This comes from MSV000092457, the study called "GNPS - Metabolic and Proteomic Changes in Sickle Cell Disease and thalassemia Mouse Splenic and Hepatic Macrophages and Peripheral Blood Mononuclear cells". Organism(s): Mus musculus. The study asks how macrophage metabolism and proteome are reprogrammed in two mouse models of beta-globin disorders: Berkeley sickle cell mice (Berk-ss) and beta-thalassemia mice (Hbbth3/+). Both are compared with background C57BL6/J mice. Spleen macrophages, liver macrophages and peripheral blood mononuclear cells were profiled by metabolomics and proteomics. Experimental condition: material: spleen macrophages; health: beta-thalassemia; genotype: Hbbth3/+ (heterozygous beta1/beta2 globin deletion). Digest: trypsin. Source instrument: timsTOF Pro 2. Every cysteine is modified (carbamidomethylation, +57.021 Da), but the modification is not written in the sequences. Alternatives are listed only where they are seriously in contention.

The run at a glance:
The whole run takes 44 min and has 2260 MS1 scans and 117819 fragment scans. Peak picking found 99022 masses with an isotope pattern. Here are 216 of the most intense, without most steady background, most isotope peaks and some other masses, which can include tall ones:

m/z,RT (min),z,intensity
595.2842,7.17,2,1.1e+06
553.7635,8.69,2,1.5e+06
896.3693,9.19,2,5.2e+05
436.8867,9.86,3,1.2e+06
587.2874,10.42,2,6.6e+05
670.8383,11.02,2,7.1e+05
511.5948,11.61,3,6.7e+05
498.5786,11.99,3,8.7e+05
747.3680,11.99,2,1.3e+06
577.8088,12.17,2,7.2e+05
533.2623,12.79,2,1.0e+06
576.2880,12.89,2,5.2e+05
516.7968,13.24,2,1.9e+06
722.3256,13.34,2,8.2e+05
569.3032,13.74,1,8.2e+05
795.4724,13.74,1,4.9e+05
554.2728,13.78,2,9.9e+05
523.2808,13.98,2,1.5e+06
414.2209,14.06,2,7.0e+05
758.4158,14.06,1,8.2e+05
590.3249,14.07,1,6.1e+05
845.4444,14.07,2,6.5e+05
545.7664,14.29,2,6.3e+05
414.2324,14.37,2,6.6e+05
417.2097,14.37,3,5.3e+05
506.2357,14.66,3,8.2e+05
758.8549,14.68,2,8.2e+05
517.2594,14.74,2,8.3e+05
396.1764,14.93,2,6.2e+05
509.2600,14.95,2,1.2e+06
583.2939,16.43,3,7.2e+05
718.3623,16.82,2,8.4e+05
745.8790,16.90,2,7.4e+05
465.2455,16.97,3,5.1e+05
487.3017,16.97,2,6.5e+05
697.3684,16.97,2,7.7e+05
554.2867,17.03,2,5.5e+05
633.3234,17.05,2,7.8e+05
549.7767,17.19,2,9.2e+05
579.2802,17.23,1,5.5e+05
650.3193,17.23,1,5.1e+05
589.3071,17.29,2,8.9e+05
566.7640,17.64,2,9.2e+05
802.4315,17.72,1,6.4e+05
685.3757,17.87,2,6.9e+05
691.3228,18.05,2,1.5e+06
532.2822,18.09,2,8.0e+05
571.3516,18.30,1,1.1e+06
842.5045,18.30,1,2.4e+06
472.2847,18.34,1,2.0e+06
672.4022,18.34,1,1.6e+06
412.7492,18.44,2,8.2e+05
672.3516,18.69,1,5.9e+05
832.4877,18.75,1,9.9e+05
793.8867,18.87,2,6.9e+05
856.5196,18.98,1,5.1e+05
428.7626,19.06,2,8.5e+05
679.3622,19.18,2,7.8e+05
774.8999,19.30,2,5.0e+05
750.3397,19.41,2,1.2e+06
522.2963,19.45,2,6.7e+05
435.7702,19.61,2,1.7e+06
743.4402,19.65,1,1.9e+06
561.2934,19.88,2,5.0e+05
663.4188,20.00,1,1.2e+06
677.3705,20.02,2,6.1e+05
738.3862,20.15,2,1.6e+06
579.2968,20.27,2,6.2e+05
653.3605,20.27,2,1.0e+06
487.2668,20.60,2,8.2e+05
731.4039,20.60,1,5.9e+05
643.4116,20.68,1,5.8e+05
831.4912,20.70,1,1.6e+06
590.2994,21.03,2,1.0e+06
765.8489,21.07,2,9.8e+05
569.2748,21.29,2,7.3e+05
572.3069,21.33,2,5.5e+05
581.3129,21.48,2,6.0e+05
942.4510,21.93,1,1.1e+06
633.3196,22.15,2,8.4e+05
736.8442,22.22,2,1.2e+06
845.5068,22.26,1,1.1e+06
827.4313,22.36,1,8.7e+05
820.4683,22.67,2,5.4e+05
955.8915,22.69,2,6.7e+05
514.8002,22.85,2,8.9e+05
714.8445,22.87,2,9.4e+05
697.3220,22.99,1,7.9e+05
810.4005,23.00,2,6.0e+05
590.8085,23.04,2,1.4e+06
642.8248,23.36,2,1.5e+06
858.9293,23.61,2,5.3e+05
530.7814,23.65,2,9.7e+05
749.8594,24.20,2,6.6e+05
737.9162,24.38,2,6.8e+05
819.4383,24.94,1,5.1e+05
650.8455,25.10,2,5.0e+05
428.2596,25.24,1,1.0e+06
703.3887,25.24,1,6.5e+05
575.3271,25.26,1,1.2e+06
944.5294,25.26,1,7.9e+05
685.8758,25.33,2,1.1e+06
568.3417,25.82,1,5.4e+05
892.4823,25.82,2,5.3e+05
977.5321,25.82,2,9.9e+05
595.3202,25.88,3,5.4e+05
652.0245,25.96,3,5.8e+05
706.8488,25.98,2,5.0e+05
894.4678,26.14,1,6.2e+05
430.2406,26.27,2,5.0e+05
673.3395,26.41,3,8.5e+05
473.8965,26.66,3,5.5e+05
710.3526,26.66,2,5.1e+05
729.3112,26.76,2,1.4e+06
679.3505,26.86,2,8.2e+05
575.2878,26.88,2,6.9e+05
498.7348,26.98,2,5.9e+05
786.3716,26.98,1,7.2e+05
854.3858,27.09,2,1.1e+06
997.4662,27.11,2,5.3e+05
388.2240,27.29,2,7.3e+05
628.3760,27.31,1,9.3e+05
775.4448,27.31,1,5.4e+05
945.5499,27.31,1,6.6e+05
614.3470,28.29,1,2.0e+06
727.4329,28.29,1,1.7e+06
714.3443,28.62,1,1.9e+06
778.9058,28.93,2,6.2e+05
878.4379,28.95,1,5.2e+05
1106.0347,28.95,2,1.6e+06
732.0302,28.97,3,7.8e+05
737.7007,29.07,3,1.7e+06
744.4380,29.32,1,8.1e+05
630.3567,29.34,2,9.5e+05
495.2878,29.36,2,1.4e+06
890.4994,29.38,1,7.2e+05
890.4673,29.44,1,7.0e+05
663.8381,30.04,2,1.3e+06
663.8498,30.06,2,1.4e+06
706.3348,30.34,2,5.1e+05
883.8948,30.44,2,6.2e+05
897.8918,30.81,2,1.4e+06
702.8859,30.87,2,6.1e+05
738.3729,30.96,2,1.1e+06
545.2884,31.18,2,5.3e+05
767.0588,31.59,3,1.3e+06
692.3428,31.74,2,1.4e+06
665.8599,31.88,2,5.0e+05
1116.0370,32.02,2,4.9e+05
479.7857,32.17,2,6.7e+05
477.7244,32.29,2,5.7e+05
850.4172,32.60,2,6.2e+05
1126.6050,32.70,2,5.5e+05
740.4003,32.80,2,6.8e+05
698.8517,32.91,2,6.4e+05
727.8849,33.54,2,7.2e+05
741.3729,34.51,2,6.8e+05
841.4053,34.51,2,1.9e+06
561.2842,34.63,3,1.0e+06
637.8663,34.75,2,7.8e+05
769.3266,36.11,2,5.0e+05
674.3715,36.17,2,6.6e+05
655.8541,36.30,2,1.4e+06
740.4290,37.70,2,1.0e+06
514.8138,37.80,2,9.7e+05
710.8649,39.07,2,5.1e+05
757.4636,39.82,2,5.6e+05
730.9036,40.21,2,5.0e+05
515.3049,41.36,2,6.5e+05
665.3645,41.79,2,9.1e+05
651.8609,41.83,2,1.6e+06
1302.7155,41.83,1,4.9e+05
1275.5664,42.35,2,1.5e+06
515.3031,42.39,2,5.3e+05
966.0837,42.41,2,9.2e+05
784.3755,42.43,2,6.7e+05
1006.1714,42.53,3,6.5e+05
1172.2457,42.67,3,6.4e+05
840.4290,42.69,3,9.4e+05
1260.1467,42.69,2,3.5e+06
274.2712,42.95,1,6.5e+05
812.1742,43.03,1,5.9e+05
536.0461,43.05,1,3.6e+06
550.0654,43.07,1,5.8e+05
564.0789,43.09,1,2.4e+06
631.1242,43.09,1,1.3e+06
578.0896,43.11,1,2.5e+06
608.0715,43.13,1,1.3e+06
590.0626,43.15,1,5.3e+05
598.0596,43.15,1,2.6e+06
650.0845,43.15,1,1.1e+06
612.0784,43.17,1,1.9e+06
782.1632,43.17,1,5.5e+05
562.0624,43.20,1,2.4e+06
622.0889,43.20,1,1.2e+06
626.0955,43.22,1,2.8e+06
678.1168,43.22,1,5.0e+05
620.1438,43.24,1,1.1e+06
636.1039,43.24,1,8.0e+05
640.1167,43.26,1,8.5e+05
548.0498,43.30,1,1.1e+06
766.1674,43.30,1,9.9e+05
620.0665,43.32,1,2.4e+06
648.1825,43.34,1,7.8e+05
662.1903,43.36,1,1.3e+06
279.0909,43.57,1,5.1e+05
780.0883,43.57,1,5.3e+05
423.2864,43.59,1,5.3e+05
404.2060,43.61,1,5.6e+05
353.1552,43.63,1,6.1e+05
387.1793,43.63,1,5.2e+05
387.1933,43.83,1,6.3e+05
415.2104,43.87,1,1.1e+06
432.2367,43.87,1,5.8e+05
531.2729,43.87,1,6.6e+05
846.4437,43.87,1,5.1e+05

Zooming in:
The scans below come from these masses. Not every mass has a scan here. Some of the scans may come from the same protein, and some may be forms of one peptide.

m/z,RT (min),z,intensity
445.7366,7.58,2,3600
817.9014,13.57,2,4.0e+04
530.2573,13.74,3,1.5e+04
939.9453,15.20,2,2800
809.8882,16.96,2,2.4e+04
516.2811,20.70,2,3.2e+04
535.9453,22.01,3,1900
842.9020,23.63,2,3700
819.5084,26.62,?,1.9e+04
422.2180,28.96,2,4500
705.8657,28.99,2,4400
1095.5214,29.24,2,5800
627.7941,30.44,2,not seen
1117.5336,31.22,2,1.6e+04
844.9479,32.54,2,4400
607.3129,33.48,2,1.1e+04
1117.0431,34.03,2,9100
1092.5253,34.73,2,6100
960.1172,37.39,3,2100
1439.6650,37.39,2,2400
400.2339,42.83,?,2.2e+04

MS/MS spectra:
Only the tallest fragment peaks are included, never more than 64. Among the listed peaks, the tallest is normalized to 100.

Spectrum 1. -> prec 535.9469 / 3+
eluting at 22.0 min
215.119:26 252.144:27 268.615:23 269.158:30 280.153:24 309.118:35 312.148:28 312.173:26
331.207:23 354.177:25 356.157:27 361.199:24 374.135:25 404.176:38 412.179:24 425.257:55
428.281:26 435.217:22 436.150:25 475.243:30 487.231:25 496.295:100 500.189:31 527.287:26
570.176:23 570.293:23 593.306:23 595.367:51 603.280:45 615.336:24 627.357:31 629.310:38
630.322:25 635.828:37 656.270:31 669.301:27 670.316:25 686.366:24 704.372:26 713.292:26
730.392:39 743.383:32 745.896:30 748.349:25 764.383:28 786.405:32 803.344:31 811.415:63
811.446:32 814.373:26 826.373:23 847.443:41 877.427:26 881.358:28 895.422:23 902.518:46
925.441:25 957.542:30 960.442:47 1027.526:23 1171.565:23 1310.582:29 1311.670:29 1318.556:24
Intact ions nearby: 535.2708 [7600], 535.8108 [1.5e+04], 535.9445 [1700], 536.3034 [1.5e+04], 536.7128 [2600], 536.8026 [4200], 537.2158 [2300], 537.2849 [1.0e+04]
Ion assignments: 312.173 (y2), 425.257 (y3), 496.295 (y4), 595.367 (y5), 704.372 (y13(2+)), 745.896 (y14-18(2+)), 881.358 (b9-17)
Leading candidate: PTPNNGSTELVALHR
Probability: 0.75
Lower-ranked matches: none of these (confidence 0.25)
From: Endoplasmic reticulum transmembrane helix translocase (Atp13a1, Q9EPE9), if the peptide is right

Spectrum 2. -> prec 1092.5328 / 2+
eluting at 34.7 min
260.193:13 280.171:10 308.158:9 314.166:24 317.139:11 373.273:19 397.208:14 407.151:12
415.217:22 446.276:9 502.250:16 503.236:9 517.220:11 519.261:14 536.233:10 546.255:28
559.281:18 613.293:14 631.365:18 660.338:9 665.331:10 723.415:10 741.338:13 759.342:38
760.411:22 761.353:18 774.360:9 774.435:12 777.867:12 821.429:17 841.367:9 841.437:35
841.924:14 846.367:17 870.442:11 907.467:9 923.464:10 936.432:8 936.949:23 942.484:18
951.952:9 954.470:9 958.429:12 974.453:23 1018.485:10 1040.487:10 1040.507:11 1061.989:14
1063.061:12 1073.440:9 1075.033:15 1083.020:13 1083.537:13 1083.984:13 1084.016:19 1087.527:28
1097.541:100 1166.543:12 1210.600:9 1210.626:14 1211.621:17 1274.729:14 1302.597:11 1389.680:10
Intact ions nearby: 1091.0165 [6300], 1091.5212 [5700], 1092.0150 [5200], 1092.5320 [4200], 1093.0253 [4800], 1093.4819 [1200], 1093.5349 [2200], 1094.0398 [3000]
Ion assignments: 260.193 (y2), 631.365 (y5), 760.411 (y6), 923.464 (y7), 1097.541 (y9), 1210.626 (y10), 777.867 (y13(2+)), 841.924 (y14(2+)), 314.166 (b3), 415.217 (b4), 502.250 (b5), 759.342 (b7), 974.453 (b9), 1087.527 (b10), 397.208 (b4-18), 613.293 (b6-17), 741.338 (b7-18), 1083.537 (precursor-18(2+)), 1084.016 (precursor-17(2+)), 1211.621 (y10 iso1)
Leading candidate: AEITSQESQISSYEEELLK
Probability: 0.99
From: Epidermal growth factor receptor substrate 15 (Eps15, P42567)

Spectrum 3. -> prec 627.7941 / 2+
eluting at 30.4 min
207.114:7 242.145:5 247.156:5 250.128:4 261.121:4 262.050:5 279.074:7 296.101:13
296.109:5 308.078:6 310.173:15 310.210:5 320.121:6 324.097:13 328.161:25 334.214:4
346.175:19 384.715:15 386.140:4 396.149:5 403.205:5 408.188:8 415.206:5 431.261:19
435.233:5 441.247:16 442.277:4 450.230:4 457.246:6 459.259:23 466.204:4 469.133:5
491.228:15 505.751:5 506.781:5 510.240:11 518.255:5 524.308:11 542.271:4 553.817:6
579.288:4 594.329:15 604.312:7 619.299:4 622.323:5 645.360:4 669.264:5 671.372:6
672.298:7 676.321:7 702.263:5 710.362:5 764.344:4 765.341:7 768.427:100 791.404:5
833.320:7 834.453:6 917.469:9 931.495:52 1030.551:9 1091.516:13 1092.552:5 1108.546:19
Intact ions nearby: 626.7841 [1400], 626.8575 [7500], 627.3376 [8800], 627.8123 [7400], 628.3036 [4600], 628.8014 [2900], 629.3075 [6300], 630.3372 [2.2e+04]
Ion assignments: 310.173 (y2), 524.308 (y4), 671.372 (y5), 768.427 (y6), 384.715 (y6(2+)), 931.495 (y7), 1091.516 (y8), 324.097 (b2), 457.246 (y7-18(2+)), 296.109 (a2), 328.161 (internal PFT-18), 346.175 (internal PFT), 408.188 (internal YPF), 459.259 (internal PFTI), 622.323 (internal PFTIY)
Leading candidate: YCYPFTIYK
Probability: 0.99
From: Dedicator of cytokinesis protein 11 (Dock11, A2AF47)

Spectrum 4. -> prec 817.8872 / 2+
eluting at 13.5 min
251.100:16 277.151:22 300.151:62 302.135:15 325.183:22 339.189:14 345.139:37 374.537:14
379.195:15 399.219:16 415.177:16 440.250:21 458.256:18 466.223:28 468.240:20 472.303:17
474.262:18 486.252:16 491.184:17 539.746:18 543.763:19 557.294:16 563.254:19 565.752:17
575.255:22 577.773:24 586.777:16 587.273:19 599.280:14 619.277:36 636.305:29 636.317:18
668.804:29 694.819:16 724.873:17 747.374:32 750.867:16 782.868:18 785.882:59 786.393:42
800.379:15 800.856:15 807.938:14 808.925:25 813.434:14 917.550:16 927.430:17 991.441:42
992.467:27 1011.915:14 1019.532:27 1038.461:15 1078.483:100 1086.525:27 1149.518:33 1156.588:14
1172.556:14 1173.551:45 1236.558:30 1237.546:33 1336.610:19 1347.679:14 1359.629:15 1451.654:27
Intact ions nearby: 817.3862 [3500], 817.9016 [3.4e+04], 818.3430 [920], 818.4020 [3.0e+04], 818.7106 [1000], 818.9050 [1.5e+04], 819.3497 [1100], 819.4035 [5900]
Ion assignments: 747.374 (y6), 991.441 (y8), 1078.483 (y9), 539.746 (y9(2+)), 1149.518 (y10), 575.255 (y10(2+)), 1236.558 (y11), 300.151 (b3), 399.219 (b4), 486.252 (b5), 557.294 (b6), 468.240 (b5-18), 458.256 (a5), 785.882 (precursor-64(2+)), 302.135 (internal DVS)
Leading candidate: ALDVSASDEEM(+15.99)ARPK
Probability: 0.90
From: Acylamino-acid-releasing enzyme (Apeh, Q8R146)

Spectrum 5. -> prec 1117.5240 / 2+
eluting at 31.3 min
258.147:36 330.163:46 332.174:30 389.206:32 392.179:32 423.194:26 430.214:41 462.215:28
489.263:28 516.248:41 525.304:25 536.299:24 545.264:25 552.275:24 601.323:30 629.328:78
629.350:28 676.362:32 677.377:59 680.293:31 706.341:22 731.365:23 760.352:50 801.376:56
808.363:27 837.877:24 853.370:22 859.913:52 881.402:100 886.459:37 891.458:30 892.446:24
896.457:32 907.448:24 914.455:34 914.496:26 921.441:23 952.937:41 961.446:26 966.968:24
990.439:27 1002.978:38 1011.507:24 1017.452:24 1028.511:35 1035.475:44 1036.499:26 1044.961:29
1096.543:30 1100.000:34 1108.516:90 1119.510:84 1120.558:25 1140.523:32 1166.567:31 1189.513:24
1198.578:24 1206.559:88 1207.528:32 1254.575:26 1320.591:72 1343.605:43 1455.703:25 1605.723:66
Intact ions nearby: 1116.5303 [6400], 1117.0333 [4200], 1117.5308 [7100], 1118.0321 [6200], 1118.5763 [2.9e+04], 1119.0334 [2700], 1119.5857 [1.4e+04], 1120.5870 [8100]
Ion assignments: 389.206 (y3), 552.275 (y4), 1206.559 (y11), 1320.591 (y12), 1605.723 (y15), 859.913 (y16(2+)), 952.937 (y17(2+)), 330.163 (b3), 516.248 (b4), 629.328 (b5), 801.376 (b7), 914.455 (b8), 1028.511 (b9), 258.147 (y2-17), 896.457 (b8-18), 886.459 (a8), 1108.516 (precursor-18(2+))
Leading candidate: SLEWIGDINPNN(+0.98)GGTIYNQK
Probability: 0.65
Lower-ranked matches: SLEWIGDINPN(+0.98)NGGTIYNQK (confidence 0.15); none of these (confidence 0.20)
From: Immunoglobulin heavy variable V1-18 (Ighv1-18, A0A0A6YXN4), if the peptide is right

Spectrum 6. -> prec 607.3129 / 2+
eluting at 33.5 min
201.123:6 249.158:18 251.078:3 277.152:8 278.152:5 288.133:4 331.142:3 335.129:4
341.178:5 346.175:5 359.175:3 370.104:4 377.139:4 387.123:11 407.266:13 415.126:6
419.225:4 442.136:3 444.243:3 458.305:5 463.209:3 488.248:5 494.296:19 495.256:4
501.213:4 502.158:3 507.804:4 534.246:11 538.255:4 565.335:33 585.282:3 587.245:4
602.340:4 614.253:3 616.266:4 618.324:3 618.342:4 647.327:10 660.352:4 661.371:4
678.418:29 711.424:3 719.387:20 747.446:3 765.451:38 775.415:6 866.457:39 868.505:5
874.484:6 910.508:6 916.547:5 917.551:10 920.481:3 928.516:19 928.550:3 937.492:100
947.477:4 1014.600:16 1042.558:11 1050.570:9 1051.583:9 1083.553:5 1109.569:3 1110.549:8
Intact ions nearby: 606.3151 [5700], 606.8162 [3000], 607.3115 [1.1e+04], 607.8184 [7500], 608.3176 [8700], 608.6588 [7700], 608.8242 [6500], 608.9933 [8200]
Ion assignments: 407.266 (y3), 494.296 (y4), 565.335 (y5), 678.418 (y6), 765.451 (y7), 928.516 (y8), 1042.558 (y9), 747.446 (y7-18), 910.508 (y8-18)
Leading candidate: NGNYSLASFLK
Probability: 0.99
From: Dedicator of cytokinesis protein 11 (Dock11, A2AF47)

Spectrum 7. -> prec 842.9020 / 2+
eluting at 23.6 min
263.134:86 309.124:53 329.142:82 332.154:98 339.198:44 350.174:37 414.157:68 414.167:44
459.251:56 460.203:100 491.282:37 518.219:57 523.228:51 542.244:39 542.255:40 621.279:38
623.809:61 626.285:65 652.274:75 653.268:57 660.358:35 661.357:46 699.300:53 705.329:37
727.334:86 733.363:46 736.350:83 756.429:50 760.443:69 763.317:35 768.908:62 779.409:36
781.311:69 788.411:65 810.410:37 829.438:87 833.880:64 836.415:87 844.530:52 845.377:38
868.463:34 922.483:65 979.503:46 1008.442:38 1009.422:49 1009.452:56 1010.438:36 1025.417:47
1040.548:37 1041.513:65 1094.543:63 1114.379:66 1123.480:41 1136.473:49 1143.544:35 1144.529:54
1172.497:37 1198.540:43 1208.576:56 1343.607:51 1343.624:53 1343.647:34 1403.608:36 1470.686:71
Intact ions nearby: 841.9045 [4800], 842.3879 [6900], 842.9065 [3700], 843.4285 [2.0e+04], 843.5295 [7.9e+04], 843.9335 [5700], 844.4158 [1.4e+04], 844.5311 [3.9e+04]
Ion assignments: 660.358 (y6), 922.483 (y8), 979.503 (y9), 1094.543 (y10), 460.203 (b4), 1025.417 (b9), 1208.576 (y11-17), 833.880 (precursor-18(2+))
Leading candidate: TDKDMDGYVSGLEVR
Probability: 0.90
From: Epidermal growth factor receptor substrate 15 (Eps15, P42567)

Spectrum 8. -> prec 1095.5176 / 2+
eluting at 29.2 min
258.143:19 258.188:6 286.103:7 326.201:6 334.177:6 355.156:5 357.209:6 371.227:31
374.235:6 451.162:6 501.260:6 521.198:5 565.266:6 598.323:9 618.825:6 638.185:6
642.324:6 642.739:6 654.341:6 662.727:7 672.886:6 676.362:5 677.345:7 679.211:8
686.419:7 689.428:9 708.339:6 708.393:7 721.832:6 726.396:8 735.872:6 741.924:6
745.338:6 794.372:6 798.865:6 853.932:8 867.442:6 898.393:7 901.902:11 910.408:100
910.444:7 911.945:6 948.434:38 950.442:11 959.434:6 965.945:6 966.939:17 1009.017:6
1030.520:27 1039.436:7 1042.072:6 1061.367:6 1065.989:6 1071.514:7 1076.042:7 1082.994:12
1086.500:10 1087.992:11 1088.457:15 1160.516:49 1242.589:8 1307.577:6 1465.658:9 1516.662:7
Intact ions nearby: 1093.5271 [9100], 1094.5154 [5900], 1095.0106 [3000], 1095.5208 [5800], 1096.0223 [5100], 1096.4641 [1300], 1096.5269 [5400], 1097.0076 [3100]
Ion assignments: 794.372 (y7), 948.434 (y9), 1160.516 (y11), 1307.577 (y12), 1465.658 (y14), 910.408 (y18(2+)), 966.939 (y19(2+)), 258.143 (b3), 371.227 (b4), 654.341 (b7), 1030.520 (b11), 1242.589 (b13), 901.902 (y18-17(2+)), 1086.500 (precursor-18(2+))
Leading candidate: GSLIPEGATGFPDPGSTSENTR
Probability: 0.90
From: Dedicator of cytokinesis protein 11 (Dock11, A2AF47)

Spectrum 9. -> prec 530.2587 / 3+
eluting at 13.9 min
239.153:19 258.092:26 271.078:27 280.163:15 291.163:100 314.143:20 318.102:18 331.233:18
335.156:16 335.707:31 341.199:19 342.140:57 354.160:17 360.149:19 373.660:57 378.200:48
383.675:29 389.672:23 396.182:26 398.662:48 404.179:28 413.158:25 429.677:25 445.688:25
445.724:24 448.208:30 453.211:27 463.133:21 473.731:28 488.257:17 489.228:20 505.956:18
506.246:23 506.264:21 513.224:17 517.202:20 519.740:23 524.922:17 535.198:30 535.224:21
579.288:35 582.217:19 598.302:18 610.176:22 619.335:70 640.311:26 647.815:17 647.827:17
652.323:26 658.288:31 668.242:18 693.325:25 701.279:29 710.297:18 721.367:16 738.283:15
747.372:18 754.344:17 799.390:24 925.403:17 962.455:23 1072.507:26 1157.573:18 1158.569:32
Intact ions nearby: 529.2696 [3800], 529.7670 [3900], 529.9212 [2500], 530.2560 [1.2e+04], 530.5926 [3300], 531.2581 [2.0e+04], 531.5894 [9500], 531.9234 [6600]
Ion assignments: 291.163 (y3), 378.200 (y4), 506.264 (y5), 619.335 (y6), 1157.573 (y10), 579.288 (y10(2+)), 647.815 (y11(2+)), 721.367 (y12(2+)), 489.228 (y5-17), 360.149 (internal QSGS)
Leading candidate: FFHHCQLIQSGSK
Probability: 0.99
From: Dedicator of cytokinesis protein 11 (Dock11, A2AF47)

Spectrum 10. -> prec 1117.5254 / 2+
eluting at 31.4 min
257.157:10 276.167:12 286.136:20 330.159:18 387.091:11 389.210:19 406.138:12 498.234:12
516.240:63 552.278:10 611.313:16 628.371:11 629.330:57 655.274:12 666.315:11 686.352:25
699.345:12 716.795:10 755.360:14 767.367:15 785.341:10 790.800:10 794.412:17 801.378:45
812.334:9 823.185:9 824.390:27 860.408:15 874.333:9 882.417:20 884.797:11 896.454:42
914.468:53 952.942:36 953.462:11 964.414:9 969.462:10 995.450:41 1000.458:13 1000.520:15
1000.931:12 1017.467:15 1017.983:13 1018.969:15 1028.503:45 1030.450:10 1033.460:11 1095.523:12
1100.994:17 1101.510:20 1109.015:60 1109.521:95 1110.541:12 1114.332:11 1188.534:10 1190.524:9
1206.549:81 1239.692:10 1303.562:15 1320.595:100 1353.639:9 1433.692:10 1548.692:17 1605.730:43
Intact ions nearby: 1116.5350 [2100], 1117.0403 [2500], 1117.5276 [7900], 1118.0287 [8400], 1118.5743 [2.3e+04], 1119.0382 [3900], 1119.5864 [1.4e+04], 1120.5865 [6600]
Ion assignments: 389.210 (y3), 552.278 (y4), 1109.521 (y10), 1320.595 (y12), 1433.692 (y13), 1605.730 (y15), 952.942 (y17(2+)), 1017.467 (y18(2+)), 516.240 (b4), 629.330 (b5), 686.352 (b6), 801.378 (b7), 914.468 (b8), 1028.503 (b9), 498.234 (b4-18), 611.313 (b5-18), 896.454 (b8-18), 1109.015 (precursor-17(2+)), 286.136 (internal IGD)
Leading candidate: SLEWIGDINPN(+0.98)NGGTIYNQK
Probability: 0.60
Lower-ranked matches: SLEWIGDINPNN(+0.98)GGTIYNQK (confidence 0.35)
From: Immunoglobulin heavy variable V1-18 (Ighv1-18, A0A0A6YXN4)

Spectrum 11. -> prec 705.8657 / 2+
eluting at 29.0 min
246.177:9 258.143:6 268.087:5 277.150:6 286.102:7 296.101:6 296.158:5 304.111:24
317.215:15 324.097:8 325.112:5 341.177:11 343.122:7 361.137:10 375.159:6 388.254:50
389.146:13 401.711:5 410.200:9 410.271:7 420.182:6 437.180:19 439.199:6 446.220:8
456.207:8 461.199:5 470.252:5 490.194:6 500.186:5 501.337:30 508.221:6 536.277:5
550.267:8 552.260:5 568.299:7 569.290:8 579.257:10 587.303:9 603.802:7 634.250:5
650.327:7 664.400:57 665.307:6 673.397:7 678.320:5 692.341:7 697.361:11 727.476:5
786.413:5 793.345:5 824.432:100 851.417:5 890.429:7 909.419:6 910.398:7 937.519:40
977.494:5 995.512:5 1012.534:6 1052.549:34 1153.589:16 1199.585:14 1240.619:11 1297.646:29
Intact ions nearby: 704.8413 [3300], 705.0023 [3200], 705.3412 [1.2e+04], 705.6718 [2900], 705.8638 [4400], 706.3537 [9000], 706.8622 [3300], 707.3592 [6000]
Ion assignments: 246.177 (y2), 317.215 (y3), 388.254 (y4), 501.337 (y5), 664.400 (y6), 824.432 (y7), 937.519 (y8), 1052.549 (y9), 1153.589 (y10), 1240.619 (y11), 1297.646 (y12), 258.143 (b3), 587.303 (b6), 910.398 (b8), 568.299 (y10-18(2+)), 341.177 (b4-18), 456.207 (b5-18), 569.290 (b6-18), 697.361 (precursor-17(2+)), 286.102 (internal STD-18), 304.111 (internal STD), 361.137 (internal GSTD), 389.146 (internal DLC), 490.194 (internal TDLC), 508.221 (internal CYIA), 550.267 (internal LCYI)
Leading candidate: LGSTDLCYIAAVK
Probability: 0.99
From: Endoplasmic reticulum transmembrane helix translocase (Atp13a1, Q9EPE9)

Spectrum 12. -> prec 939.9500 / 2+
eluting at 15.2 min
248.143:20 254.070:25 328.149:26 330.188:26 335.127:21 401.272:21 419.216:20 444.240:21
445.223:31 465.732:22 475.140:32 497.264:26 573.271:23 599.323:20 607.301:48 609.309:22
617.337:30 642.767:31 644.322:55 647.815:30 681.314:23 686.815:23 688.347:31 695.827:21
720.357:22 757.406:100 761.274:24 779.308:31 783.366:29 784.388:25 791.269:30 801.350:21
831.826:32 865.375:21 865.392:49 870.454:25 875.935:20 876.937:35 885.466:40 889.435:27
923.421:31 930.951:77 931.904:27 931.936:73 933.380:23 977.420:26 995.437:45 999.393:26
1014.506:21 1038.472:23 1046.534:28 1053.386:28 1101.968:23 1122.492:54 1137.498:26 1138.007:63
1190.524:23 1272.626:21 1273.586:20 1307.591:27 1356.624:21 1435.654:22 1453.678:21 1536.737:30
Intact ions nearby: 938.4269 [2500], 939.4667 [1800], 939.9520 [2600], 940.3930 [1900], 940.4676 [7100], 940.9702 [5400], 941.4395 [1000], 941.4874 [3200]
Ion assignments: 607.301 (y6), 865.392 (y8), 1122.492 (y10), 1435.654 (y13), 444.240 (b4), 644.322 (b6), 757.406 (b7), 885.466 (b8), 1014.506 (b9), 328.149 (b3-17), 1356.624 (b12-17), 930.951 (precursor-18(2+))
Leading candidate: KDTVEAIQEEETSSQGK
Probability: 0.90
From: Dedicator of cytokinesis protein 11 (Dock11, A2AF47)

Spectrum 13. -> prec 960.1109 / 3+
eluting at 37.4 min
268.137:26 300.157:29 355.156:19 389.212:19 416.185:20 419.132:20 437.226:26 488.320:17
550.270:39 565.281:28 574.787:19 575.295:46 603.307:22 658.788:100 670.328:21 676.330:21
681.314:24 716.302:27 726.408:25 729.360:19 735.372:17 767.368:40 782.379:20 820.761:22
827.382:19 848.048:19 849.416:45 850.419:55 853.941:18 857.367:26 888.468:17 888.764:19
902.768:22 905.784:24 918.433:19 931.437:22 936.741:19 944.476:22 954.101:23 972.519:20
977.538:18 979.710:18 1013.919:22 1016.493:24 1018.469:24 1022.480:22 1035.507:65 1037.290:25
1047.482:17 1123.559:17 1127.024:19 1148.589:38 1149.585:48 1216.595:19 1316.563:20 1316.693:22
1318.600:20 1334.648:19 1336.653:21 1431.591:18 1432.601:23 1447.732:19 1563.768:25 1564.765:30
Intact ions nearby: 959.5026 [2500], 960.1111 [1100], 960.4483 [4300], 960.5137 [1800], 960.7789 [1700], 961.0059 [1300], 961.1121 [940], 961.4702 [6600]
Ion assignments: 389.212 (y3), 767.368 (y6), 1316.563 (y11), 658.788 (y11(2+)), 1431.591 (y12), 716.302 (y12(2+)), 268.137 (b2), 550.270 (b5), 849.416 (b8), 1035.507 (b9), 1148.589 (b10), 574.787 (b10(2+)), 603.307 (b11(2+)), 1334.648 (b12), 1447.732 (b13), 931.437 (b17(2+)), 857.367 (y15-17(2+)), 1018.469 (b9-17), 1047.482 (b19-18(2+)), 954.101 (precursor-18(3+)), 1149.585 (b10 iso1), 1432.601 (y12 iso1)
Leading candidate: (-17.03)-QRPGQGLEWIGEIDPSDSYTNYNQK
Probability: 0.99
From: Immunoglobulin heavy variable 1-50 (Ighv1-50, A0A075B5W1)

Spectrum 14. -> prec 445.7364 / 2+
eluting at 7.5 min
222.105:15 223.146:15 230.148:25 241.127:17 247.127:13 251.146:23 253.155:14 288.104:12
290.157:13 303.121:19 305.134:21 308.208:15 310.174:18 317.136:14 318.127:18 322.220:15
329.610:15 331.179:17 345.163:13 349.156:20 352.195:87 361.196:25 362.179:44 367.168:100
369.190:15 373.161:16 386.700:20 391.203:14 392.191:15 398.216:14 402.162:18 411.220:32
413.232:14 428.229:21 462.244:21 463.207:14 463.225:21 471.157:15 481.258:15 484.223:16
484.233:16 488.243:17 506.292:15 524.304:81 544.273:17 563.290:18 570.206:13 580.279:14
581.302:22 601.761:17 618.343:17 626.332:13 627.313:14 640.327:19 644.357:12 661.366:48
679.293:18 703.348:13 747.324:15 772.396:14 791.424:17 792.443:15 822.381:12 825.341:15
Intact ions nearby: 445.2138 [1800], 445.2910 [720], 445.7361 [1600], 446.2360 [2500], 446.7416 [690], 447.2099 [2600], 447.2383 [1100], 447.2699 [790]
Ion assignments: 411.220 (y3), 352.195 (b3), 230.148 (y2-18), 772.396 (y7-17), 386.700 (y7-17(2+)), 391.203 (b4-18), 462.244 (b5-18)
Leading candidate: TLHGAYTK
Probability: 0.60
Lower-ranked matches: none of these (confidence 0.40)
From: Dedicator of cytokinesis protein 11 (Dock11, A2AF47), if the peptide is right

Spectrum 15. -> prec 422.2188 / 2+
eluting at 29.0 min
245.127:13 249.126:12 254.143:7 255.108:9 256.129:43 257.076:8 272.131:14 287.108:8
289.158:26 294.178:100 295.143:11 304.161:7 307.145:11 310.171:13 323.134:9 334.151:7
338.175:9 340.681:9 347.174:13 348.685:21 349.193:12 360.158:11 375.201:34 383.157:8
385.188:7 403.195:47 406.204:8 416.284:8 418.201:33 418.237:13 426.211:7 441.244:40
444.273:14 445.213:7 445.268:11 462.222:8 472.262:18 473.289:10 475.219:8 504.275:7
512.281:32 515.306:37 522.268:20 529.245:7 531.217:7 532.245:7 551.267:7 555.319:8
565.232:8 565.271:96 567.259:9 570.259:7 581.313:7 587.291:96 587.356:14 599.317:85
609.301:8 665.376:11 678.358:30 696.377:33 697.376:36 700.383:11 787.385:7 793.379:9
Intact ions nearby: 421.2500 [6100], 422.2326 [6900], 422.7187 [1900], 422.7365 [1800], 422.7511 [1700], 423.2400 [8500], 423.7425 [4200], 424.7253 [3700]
Ion assignments: 294.178 (y2), 441.244 (y3), 512.281 (y4), 599.317 (y5), 696.377 (y6), 348.685 (y6(2+)), 245.127 (b2), 403.195 (b4), 581.313 (y5-18), 678.358 (y6-18), 385.188 (b4-18), 532.245 (b5-18), 304.161 (a3), 375.201 (a4), 256.129 (internal PSA)
Leading candidate: FPSAFFK
Probability: 0.99
From: Dedicator of cytokinesis protein 11 (Dock11, A2AF47)

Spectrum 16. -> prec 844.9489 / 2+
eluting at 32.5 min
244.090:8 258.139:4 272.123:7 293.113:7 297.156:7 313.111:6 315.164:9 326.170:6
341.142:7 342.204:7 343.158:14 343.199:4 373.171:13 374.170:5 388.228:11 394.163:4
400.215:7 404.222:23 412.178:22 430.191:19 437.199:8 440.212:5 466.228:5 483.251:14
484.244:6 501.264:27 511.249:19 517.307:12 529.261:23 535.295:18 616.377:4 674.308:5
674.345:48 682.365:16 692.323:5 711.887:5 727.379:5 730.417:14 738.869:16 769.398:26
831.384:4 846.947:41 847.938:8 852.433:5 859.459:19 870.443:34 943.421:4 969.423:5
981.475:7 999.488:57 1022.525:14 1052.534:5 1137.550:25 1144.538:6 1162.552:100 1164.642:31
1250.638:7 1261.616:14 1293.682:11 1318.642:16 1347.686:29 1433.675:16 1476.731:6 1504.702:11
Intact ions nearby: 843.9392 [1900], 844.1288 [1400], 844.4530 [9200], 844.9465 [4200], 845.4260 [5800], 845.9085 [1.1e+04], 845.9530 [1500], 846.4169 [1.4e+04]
Ion assignments: 404.222 (y3), 517.307 (y4), 616.377 (y5), 730.417 (y6), 859.459 (y7), 1022.525 (y8), 1137.550 (y9), 1250.638 (y10), 1347.686 (y11), 674.345 (y11(2+)), 1476.731 (y12), 738.869 (y12(2+)), 342.204 (b3), 326.170 (internal VEP), 343.158 (internal ENV), 343.199 (internal ITQ)
Leading candidate: LVEPLDYENVITQR
Probability: 0.99
From: Dedicator of cytokinesis protein 11 (Dock11, A2AF47)
Probably co-isolated: SVADGVYETSFFVNR (2+), giving 373.171 (b4), 388.228 (y3), 430.191 (b5), 529.261 (b6), 535.295 (y4), 682.365 (y5), 692.323 (b7), 769.398 (y6), 870.443 (y7), 999.488 (y8), 1162.552 (y9), 1261.616 (y10), 1318.642 (y11), 1504.702 (y13)

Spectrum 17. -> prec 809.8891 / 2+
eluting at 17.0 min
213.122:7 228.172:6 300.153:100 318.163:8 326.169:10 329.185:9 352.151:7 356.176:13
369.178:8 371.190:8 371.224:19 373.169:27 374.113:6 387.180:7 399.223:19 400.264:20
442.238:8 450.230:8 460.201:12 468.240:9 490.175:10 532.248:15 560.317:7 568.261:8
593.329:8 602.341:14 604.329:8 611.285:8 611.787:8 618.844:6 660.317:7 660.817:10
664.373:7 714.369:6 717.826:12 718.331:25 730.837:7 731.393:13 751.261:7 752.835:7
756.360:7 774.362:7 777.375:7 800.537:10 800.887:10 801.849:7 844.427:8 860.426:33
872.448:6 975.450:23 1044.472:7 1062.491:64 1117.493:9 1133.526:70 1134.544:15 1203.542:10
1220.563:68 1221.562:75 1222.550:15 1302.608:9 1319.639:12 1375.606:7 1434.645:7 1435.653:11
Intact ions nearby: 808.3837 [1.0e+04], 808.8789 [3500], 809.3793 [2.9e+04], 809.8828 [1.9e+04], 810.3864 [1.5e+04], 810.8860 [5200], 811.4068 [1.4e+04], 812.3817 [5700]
Against scan 4, the neutral mass is about 16.00 Da lighter. Shared peaks include scan 4's b3 and b4. Shifted by that mass: scan 4's y6 to 731.393, y8 to 975.450, y9 to 1062.491, y10 to 1133.526, y11 to 1220.563.
Ion assignments: 400.264 (y3), 602.341 (y5), 731.393 (y6), 860.426 (y7), 975.450 (y8), 1062.491 (y9), 1133.526 (y10), 1220.563 (y11), 1319.639 (y12), 660.317 (y12(2+)), 1434.645 (y13), 717.826 (y13(2+)), 774.362 (y14(2+)), 300.153 (b3), 399.223 (b4), 1375.606 (b13), 714.369 (y6-17), 1044.472 (y9-18), 1203.542 (y11-17), 1302.608 (y12-17), 468.240 (b5-18), 800.887 (precursor-18(2+)), 373.169 (internal DVSA), 660.817 (y12(2+) iso1), 1221.562 (y11 iso1), 1435.653 (y13 iso1)
Leading candidate: ALDVSASDEEMARPK
Probability: 0.99
From: Acylamino-acid-releasing enzyme (Apeh, Q8R146)

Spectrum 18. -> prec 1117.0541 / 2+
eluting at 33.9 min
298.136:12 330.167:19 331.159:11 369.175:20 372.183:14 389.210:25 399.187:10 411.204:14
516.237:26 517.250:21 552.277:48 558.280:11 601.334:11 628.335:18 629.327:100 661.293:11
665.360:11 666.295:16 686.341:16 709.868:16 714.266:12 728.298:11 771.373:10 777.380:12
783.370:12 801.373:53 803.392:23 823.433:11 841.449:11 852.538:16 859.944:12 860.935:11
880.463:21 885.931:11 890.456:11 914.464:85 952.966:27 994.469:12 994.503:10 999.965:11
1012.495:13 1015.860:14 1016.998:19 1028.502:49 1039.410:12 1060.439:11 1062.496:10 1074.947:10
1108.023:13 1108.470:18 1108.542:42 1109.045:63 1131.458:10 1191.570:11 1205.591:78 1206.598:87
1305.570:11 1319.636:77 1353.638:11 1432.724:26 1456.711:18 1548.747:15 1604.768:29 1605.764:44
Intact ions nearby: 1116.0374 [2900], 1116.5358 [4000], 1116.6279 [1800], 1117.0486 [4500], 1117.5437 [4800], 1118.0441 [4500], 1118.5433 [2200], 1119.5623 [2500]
Ion assignments: 389.210 (y3), 552.277 (y4), 665.360 (y5), 823.433 (y7), 880.463 (y8), 994.503 (y9), 1108.542 (y10), 1205.591 (y11), 1319.636 (y12), 1432.724 (y13), 1604.768 (y15), 1016.998 (y18(2+)), 330.167 (b3), 516.237 (b4), 629.327 (b5), 686.341 (b6), 801.373 (b7), 914.464 (b8), 1028.502 (b9), 1353.638 (b12), 372.183 (y3-17), 783.370 (b7-18), 601.334 (a5), 1108.023 (precursor-18(2+)), 1206.598 (y11 iso1), 1605.764 (y15 iso1)
Leading candidate: SLEWIGDINPNNGGTIYNQK
Probability: 0.99
From: Immunoglobulin heavy variable V1-18 (Ighv1-18, A0A0A6YXN4)

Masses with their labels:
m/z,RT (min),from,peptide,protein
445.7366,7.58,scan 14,TLHGAYTK (uncertain),"Dock11, if the peptide is right"
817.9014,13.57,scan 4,ALDVSASDEEM(+15.99)ARPK,Apeh
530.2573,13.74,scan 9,FFHHCQLIQSGSK,Dock11
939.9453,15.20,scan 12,KDTVEAIQEEETSSQGK,Dock11
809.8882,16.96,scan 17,ALDVSASDEEMARPK,Apeh
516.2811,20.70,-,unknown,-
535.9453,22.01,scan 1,PTPNNGSTELVALHR (uncertain),"Atp13a1, if the peptide is right"
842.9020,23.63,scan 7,TDKDMDGYVSGLEVR,Eps15
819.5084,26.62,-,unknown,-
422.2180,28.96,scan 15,FPSAFFK,Dock11
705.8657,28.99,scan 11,LGSTDLCYIAAVK,Atp13a1
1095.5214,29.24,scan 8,GSLIPEGATGFPDPGSTSENTR,Dock11
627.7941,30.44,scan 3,YCYPFTIYK,Dock11
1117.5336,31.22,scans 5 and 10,SLEWIGDINPNN(+0.98)GGTIYNQK (uncertain),"Ighv1-18, if the peptide is right"
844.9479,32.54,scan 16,LVEPLDYENVITQR,Dock11
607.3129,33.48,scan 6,NGNYSLASFLK,Dock11
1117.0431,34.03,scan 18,SLEWIGDINPNNGGTIYNQK,Ighv1-18
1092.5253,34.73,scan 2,AEITSQESQISSYEEELLK,Eps15
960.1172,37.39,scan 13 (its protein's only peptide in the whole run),(-17.03)-QRPGQGLEWIGEIDPSDSYTNYNQK,Ighv1-50 (rests on one peptide)
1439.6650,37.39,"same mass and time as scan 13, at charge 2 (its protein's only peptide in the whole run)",(-17.03)-QRPGQGLEWIGEIDPSDSYTNYNQK,Ighv1-50 (rests on one peptide)
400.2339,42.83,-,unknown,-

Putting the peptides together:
- Scans 2 and 7: 2 peptides of Epidermal growth factor receptor substrate 15 (Eps15, P42567). These scans cover residues 235-249 and 431-449 of its 897 residues.
- Scans 3, 6, 8, 9, 12, 15 and 16: 7 peptides of Dedicator of cytokinesis protein 11 (Dock11, A2AF47). These scans cover residues 39-52, 283-299, 632-640, 831-843, 1022-1032, 1239-1260 and 1467-1473 of its 2073 residues. Scan 14 may belong here too.